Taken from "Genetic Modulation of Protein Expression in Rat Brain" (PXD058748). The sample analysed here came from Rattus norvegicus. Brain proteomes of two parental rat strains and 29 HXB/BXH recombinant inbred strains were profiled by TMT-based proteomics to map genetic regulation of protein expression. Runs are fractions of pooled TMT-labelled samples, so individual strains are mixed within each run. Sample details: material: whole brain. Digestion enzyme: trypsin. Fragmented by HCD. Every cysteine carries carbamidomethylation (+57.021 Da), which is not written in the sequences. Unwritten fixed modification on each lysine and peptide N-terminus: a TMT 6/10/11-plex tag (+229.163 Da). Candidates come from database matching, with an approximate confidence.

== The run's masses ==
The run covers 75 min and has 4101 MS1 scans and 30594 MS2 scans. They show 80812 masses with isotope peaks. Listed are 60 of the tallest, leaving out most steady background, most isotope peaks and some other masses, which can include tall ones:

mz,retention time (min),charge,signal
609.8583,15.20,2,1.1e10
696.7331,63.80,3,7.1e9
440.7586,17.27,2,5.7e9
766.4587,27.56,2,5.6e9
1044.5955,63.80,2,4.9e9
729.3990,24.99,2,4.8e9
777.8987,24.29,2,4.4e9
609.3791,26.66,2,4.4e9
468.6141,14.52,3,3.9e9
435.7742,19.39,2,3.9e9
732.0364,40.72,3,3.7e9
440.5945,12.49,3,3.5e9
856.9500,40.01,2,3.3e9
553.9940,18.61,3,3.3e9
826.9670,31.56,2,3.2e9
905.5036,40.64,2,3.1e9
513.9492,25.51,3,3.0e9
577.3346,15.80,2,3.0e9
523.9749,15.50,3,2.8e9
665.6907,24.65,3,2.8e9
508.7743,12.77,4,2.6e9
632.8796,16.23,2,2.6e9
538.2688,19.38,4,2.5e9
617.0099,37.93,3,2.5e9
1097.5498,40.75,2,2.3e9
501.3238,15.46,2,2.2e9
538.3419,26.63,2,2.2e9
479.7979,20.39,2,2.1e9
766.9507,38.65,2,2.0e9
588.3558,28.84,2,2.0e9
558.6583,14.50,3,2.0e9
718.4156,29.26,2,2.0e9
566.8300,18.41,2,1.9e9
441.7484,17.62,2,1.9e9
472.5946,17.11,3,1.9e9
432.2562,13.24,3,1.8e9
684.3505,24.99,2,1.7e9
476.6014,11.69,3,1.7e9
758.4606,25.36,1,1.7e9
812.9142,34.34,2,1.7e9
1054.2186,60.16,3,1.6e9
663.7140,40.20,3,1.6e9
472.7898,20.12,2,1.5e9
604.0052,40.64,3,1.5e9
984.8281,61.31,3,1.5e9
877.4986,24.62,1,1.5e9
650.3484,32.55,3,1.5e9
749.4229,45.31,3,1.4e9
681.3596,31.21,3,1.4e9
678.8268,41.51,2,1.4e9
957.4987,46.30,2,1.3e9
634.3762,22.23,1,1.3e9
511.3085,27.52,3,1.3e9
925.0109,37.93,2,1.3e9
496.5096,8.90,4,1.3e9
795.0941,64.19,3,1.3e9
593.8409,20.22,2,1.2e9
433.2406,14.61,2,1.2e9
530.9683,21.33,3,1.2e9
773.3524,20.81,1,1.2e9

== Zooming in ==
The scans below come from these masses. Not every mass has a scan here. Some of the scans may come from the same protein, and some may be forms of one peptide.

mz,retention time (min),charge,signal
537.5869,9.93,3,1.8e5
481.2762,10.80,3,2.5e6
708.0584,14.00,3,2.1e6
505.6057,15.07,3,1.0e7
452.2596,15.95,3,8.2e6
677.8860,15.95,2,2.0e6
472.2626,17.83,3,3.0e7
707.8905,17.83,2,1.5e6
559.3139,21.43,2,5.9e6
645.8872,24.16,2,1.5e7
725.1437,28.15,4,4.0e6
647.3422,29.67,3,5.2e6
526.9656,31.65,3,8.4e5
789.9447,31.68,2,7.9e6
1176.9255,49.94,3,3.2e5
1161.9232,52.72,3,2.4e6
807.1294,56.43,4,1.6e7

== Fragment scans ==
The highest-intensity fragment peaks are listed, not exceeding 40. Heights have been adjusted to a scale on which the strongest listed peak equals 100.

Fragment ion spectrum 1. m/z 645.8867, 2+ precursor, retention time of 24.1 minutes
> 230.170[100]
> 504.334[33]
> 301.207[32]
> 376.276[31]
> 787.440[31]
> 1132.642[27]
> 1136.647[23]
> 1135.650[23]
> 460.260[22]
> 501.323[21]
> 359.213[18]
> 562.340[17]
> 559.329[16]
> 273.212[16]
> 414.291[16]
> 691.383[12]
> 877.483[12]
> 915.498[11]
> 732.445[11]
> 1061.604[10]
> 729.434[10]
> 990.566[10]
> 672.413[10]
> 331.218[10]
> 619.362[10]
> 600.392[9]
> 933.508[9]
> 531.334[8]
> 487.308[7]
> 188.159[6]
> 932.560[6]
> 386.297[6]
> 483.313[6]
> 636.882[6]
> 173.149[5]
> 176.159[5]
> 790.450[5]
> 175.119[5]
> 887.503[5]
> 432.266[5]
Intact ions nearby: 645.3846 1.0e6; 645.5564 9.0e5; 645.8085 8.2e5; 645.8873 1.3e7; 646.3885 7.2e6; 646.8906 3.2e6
Assignment: ALSVEGEK (0.99)
Source protein: DmX-like protein 1 (Dmxl1, D4AA13)
Interpreted peaks:
- cleaved tag, 230.170
- b1, 301.207
- y1, 376.276
- b3, 501.323
- y3, 562.340
- a1, 273.212
- b2, 414.291
- y4, 691.383
- y6, 877.483
- b7, 915.498
- b5, 729.434
- y7, 990.566
- b4, 600.392
- y2-18, 487.308
- a2, 386.297
- b3-18, 483.313
- prec-18^2+, 636.882
- y5, 790.450
- a7, 887.503

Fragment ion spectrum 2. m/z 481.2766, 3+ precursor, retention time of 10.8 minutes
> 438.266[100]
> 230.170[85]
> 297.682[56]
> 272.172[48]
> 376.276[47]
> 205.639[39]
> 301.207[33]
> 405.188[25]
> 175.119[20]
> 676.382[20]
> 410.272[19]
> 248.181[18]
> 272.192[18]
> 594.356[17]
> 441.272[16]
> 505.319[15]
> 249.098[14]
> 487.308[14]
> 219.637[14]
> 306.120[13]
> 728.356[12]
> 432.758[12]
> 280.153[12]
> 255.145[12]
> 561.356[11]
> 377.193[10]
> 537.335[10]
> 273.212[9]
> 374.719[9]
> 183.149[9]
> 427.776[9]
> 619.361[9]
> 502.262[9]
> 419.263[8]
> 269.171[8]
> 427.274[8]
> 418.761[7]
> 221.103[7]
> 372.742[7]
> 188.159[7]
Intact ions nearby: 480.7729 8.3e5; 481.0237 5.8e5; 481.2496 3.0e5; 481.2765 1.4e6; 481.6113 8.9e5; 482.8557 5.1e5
Assignment: AHVGATGNEK (0.99)
Source protein: Myosin light chain kinase, smooth muscle (Mylk, D3ZFU9)
Interpreted peaks:
- b2, 438.266
- cleaved tag, 230.170
- b4^2+, 297.682
- y1, 376.276
- b1, 301.207
- y4, 676.382
- a2, 410.272
- b4, 594.356
- y2, 505.319
- y2-18, 487.308
- b2^2+, 219.637
- b3, 537.335
- a1, 273.212
- b6-18^2+, 374.719
- y3, 619.361
- b3^2+, 269.171

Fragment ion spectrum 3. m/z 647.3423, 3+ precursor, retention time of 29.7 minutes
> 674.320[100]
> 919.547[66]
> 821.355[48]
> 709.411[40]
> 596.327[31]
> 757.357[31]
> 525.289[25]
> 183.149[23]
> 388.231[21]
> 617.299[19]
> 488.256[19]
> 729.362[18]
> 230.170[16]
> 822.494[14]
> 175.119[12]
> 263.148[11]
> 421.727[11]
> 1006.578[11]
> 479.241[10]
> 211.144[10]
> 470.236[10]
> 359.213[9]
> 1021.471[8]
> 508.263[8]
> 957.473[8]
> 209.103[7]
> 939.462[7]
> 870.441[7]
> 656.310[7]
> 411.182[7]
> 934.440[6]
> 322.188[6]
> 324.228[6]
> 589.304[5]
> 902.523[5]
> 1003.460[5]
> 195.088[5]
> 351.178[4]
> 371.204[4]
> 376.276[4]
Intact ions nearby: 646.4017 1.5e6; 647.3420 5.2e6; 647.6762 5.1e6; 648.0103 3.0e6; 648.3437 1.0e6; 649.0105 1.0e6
Assignment: EEEGM(+15.99)LSPILAHGGVR (0.99)
Source protein: AP-1 complex subunit mu-1 (Ap1m1, Q32Q06)
Interpreted peaks:
- b4, 674.320
- y9, 919.547
- b5, 821.355
- y7, 709.411
- y6, 596.327
- b5-64, 757.357
- y5, 525.289
- internal PI-28, 183.149
- y4, 388.231
- b3, 617.299
- b2, 488.256
- cleaved tag, 230.170
- y8, 822.494
- y1, 175.119
- y5^2+, 263.148
- y10, 1006.578
- internal PI, 211.144
- b1, 359.213
- b7, 1021.471
- y5-17, 508.263
- b7-64, 957.473
- internal AH, 209.103
- b6-64, 870.441
- b4-18, 656.310
- b6, 934.440
- internal LAH, 322.188
- internal PIL, 324.228
- a3, 589.304
- y9-17, 902.523
- b7-18, 1003.460
- internal HG, 195.088
- internal HGGV, 351.178
- y4-17, 371.204

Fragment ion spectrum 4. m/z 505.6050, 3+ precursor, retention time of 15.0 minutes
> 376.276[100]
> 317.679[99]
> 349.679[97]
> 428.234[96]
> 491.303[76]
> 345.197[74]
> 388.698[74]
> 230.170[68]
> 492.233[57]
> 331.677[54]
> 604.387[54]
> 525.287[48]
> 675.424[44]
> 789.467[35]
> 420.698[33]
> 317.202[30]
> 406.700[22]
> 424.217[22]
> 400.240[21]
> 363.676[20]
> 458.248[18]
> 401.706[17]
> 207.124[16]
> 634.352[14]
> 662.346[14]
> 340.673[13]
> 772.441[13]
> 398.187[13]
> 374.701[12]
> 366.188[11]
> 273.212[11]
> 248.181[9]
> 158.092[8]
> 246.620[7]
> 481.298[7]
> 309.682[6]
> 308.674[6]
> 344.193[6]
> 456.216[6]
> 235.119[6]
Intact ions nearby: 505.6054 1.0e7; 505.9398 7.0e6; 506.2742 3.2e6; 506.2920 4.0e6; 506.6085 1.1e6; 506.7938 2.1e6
Assignment: DM(+15.99)PHNALDK (0.99)
Source protein: Protein-tyrosine kinase 2-beta (Ptk2b, P70600)
Interpreted peaks:
- y1, 376.276
- b2-64, 428.234
- y2, 491.303
- b1, 345.197
- cleaved tag, 230.170
- b2, 492.233
- y3, 604.387
- b3-64, 525.287
- y4, 675.424
- y5, 789.467
- b5^2+, 420.698
- a1, 317.202
- b4^2+, 363.676
- internal PH-28, 207.124
- b4-64, 662.346
- y5-17, 772.441
- b6^2+, 456.216
- internal PH, 235.119

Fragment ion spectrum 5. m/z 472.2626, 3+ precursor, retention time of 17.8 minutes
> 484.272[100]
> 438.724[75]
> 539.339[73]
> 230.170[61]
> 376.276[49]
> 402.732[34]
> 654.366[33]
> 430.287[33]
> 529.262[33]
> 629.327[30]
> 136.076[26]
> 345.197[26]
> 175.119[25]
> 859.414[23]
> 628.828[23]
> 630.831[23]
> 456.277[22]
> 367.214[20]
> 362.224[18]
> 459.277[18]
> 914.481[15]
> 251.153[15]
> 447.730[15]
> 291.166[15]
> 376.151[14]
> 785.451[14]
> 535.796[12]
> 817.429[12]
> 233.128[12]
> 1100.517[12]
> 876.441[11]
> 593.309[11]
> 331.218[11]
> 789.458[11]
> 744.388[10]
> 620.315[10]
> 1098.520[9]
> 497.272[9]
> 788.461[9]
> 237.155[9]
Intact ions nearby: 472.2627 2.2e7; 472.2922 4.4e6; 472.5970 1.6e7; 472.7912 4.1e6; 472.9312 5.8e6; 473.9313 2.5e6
Assignment: DRPYDYK (0.99)
Source protein: STE20-like serine/threonine-protein kinase (Slk, O08815)
Interpreted peaks:
- b2-17, 484.272
- b5^2+, 438.724
- y2, 539.339
- cleaved tag, 230.170
- y1, 376.276
- y3, 654.366
- imm Y, 136.076
- b1, 345.197
- b5-17, 859.414
- y5, 914.481
- b2^2+, 251.153
- b3-17^2+, 291.166
- internal PYD, 376.151
- y6^2+, 535.796
- y4, 817.429
- b5, 876.441
- b4-17, 744.388

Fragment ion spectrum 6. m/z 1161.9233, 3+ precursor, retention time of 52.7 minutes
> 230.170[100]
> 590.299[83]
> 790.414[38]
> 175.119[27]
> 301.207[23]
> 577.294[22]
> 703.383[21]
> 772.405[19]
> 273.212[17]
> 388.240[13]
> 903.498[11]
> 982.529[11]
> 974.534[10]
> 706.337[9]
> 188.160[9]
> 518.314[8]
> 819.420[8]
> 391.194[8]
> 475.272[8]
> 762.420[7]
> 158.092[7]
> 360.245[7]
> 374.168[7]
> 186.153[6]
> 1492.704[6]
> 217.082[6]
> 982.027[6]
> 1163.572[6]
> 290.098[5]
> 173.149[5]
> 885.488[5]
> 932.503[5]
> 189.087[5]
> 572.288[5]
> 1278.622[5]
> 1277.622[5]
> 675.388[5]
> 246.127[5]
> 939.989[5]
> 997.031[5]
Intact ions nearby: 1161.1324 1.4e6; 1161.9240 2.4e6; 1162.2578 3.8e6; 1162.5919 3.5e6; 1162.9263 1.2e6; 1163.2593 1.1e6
Assignment: ASSDLSIASSEEDKLSQNACILESVSER (0.99)
Source protein: STE20-like serine/threonine-protein kinase (Slk, O08815)
Interpreted peaks:
- cleaved tag, 230.170
- b4, 590.299
- b6, 790.414
- y1, 175.119
- b1, 301.207
- y5, 577.294
- b5, 703.383
- b6-18, 772.405
- a1, 273.212
- b2, 388.240
- b7, 903.498
- y15^2+ M+1, 982.529
- b8, 974.534
- y6, 706.337
- y7, 819.420
- y3, 391.194
- b3, 475.272
- a6, 762.420
- y1-17, 158.092
- a2, 360.245
- y3-17, 374.168
- y13, 1492.704
- internal SE, 217.082
- y15^2+, 982.027
- y10, 1163.572
- internal SSD, 290.098
- b7-18, 885.488
- y8, 932.503
- internal SE-28, 189.087
- b4-18, 572.288
- a5, 675.388
- b14^2+, 939.989

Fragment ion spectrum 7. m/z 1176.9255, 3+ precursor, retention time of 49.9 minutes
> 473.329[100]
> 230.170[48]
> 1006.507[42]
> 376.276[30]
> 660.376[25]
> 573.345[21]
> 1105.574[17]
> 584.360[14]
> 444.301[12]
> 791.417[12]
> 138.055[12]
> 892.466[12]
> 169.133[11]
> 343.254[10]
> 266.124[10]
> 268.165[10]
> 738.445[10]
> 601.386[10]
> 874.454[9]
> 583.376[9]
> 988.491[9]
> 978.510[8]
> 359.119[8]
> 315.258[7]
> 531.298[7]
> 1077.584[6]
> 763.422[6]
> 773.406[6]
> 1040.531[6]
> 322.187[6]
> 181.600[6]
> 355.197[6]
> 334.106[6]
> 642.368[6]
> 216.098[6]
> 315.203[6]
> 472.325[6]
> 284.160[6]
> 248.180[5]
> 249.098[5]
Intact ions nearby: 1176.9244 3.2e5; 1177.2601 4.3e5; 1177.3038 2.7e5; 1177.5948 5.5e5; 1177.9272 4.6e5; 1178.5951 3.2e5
Assignment: LTESMTNVLEGDSMDQDVESPVAIHQPK (0.90)
Source protein: G protein-activated inward rectifier potassium channel 2 (Kcnj6, P48550)
Interpreted peaks:
- y2, 473.329
- cleaved tag, 230.170
- b7, 1006.507
- y1, 376.276
- b4, 660.376
- b3, 573.345
- b8, 1105.574
- y3-17, 584.360
- b2, 444.301
- b5, 791.417
- b6, 892.466
- b1, 343.254
- internal HQ, 266.124
- internal PVA, 268.165
- y4, 738.445
- y3, 601.386
- b6-18, 874.454
- y3-18, 583.376
- b7-18, 988.491
- a7, 978.510
- internal DQD, 359.119
- a1, 315.258
- a8, 1077.584
- a5, 763.422
- b5-18, 773.406
- internal AIH, 322.187
- internal SPVA, 355.197
- internal DSM, 334.106
- b4-18, 642.368
- internal TN, 216.098
- internal SPV, 284.160

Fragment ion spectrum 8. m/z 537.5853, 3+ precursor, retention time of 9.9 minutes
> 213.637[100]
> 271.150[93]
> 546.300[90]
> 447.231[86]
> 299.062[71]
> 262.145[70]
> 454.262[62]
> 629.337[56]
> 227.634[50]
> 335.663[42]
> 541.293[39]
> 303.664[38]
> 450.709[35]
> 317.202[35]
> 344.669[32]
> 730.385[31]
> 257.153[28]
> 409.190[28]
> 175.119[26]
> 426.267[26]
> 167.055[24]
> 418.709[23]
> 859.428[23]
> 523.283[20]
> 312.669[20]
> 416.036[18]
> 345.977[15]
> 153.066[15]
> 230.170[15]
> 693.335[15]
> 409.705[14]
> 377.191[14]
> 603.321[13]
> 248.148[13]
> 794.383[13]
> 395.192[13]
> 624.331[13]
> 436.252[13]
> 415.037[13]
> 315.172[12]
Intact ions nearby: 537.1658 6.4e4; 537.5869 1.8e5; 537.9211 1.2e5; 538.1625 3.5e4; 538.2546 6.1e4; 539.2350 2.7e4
Assignment: SHSM(+15.99)ETM(+15.99)VGSQR (0.99)
Source protein: RAP1 GTPase activating protein 2 (Rap1gap2, A0A8I6AMZ1)
Interpreted peaks:
- b3^2+, 271.150
- y5, 546.300
- y4, 447.231
- b3-18^2+, 262.145
- b2, 454.262
- y6-64, 629.337
- b2^2+, 227.634
- b4-18^2+, 335.663
- b3, 541.293
- b6-18^2+, 450.709
- b1, 317.202
- b4^2+, 344.669
- y7-64, 730.385
- b5^2+, 409.190
- y1, 175.119
- a2, 426.267
- y8-64, 859.428
- b3-18, 523.283
- cleaved tag, 230.170
- y6, 693.335
- y7, 794.383
- b4-64, 624.331
- b2-18, 436.252

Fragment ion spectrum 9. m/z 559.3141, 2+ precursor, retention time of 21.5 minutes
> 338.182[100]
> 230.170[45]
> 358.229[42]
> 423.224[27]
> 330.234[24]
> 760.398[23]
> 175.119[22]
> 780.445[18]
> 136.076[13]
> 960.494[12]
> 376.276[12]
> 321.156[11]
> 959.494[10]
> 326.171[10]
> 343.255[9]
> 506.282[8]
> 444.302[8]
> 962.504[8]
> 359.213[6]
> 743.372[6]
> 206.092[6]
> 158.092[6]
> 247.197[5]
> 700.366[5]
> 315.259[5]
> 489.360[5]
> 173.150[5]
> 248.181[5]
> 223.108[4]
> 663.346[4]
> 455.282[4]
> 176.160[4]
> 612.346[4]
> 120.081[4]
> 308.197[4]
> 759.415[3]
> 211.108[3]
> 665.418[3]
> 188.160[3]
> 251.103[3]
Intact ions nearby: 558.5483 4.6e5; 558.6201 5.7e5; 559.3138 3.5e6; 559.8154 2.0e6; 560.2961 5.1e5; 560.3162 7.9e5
Assignment: QPPLDYR (0.95)
Source protein: Membrane-associated guanylate kinase, WW and PDZ domain-containing protein 2 (Magi2, A0A0G2JXR9)
Interpreted peaks:
- y2, 338.182
- cleaved tag, 230.170
- b1, 358.229
- internal PPLD, 423.224
- a1, 330.234
- y6, 760.398
- y1, 175.119
- b5, 780.445
- imm Y, 136.076
- y2-17, 321.156
- internal PLD, 326.171
- y6-17, 743.372
- y1-17, 158.092
- y5, 663.346
- b2, 455.282
- internal PPL, 308.197
- b4, 665.418

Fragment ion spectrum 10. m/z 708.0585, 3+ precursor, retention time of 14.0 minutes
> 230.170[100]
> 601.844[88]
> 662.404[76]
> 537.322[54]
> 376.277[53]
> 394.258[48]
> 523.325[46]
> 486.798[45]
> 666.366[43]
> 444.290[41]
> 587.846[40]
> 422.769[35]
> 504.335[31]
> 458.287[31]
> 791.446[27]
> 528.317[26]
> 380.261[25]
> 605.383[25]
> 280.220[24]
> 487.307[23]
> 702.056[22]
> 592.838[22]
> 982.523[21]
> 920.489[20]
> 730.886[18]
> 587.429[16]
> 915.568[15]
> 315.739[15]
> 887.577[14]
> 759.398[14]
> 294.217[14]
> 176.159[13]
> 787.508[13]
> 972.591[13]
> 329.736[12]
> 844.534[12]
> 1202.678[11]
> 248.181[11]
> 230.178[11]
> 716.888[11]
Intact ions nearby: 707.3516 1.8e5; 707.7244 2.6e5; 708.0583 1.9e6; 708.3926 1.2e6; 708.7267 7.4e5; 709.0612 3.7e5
Assignment: KAEGAGTEEEGTQK (0.99)
Source protein: Brain acid soluble protein 1 (Basp1, Q05175)
Interpreted peaks:
- cleaved tag, 230.170
- b8^2+, 601.844
- y4, 662.404
- b7^2+, 537.322
- y1, 376.277
- b3^2+, 394.258
- b6^2+, 486.798
- b9^2+, 666.366
- b4^2+, 422.769
- y2, 504.335
- b5^2+, 458.287
- y5, 791.446
- b7-18^2+, 528.317
- y3, 605.383
- y2-17, 487.307
- prec-18^3+, 702.056
- b8-18^2+, 592.838
- y6, 920.489
- b10^2+, 730.886
- b1, 587.429
- b5, 915.568
- a5, 887.577
- b11^2+, 759.398
- b1^2+, 294.217
- b3, 787.508
- b6, 972.591
- b2^2+, 329.736
- b4, 844.534
- b8, 1202.678

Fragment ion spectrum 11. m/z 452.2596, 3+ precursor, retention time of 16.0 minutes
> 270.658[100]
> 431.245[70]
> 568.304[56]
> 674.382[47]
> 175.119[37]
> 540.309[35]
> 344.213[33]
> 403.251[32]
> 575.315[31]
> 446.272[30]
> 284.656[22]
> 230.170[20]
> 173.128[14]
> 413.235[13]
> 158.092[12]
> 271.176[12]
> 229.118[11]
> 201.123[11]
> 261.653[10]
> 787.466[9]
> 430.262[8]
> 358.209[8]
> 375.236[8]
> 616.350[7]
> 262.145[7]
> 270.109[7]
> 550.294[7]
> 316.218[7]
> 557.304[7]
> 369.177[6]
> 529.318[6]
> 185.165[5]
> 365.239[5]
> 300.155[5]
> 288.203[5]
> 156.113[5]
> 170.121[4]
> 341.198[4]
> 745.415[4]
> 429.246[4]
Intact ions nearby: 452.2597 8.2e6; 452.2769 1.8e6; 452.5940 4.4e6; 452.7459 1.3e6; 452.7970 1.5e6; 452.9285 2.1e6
Assignment: NSHIVEASIR (0.99)
Source protein: G protein-activated inward rectifier potassium channel 2 (Kcnj6, P48550) (or a close relative)
Interpreted peaks:
- b2, 431.245
- b3, 568.304
- y6, 674.382
- y1, 175.119
- a3, 540.309
- b1, 344.213
- a2, 403.251
- y5, 575.315
- y4, 446.272
- b3^2+, 284.656
- cleaved tag, 230.170
- internal SI-28, 173.128
- b2-18, 413.235
- y1-17, 158.092
- y2-17, 271.176
- internal VE, 229.118
- internal SI, 201.123
- y7, 787.466
- y3-17, 358.209
- y3, 375.236
- b3-18, 550.294
- a1, 316.218
- y5-18, 557.304
- internal VEA, 300.155
- y2, 288.203
- b4^2+, 341.198
- y4-17, 429.246

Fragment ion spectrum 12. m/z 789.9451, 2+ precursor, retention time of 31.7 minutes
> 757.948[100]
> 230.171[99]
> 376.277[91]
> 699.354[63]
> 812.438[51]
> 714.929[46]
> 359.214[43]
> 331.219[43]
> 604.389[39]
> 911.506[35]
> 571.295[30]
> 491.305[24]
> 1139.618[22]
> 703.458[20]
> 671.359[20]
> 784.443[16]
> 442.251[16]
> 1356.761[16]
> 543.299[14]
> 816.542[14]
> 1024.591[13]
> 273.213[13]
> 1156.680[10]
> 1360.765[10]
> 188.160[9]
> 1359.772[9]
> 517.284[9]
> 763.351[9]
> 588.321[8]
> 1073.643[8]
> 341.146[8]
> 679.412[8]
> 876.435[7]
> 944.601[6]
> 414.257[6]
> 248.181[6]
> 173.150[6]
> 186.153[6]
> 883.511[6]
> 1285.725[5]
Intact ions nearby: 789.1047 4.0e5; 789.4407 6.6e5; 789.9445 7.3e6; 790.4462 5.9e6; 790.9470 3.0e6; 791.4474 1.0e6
Assignment: EM(+15.99)EQLVLDK (0.99)
Source protein: Synapse-associated protein 1 (Syap1, A6K2N4)
Interpreted peaks:
- prec-64^2+, 757.948
- cleaved tag, 230.171
- y1, 376.277
- b4-64, 699.354
- b5-64, 812.438
- b1, 359.214
- a1, 331.219
- y3, 604.389
- b6-64, 911.506
- b3-64, 571.295
- y2, 491.305
- b8-64, 1139.618
- y4, 703.458
- b2-64, 442.251
- y5, 816.542
- b7-64, 1024.591
- y8-64, 1156.680
- b4, 763.351
- y7, 1073.643
- b5, 876.435
- y6, 944.601

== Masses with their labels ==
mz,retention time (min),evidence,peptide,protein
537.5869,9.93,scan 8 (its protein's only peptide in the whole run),SHSM(+15.99)ETM(+15.99)VGSQR,Rap1gap2 (rests on one peptide)
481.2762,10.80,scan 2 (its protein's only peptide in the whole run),AHVGATGNEK,Mylk (rests on one peptide)
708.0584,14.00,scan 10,KAEGAGTEEEGTQK,Basp1
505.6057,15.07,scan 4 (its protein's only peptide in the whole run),DM(+15.99)PHNALDK,Ptk2b (rests on one peptide)
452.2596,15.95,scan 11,NSHIVEASIR,Kcnj6 (or a close relative)
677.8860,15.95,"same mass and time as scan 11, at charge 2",NSHIVEASIR,Kcnj6 (or a close relative)
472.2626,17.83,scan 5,DRPYDYK,Slk
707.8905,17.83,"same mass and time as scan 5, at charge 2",DRPYDYK,Slk
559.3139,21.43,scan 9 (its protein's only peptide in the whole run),QPPLDYR,Magi2 (rests on one peptide)
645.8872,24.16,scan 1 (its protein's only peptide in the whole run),ALSVEGEK,Dmxl1 (rests on one peptide)
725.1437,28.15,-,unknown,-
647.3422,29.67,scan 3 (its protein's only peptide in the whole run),EEEGM(+15.99)LSPILAHGGVR,Ap1m1 (rests on one peptide)
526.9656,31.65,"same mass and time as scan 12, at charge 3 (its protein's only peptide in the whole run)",EM(+15.99)EQLVLDK,Syap1 (rests on one peptide)
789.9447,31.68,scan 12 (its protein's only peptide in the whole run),EM(+15.99)EQLVLDK,Syap1 (rests on one peptide)
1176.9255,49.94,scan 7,LTESMTNVLEGDSMDQDVESPVAIHQPK,Kcnj6
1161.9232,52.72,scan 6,ASSDLSIASSEEDKLSQNACILESVSER,Slk
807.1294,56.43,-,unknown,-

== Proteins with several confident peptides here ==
- Scans 5 and 6: 2 peptides of STE20-like serine/threonine-protein kinase (Slk, O08815). These scans cover residues 209-215 and 339-366 of its 1206 residues.
- Scans 7 and 11: 2 peptides of G protein-activated inward rectifier potassium channel 2 (Kcnj6, P48550). These scans cover residues 6-33 and 231-240 of its 425 residues. 1 of the peptides could also come from a close relative.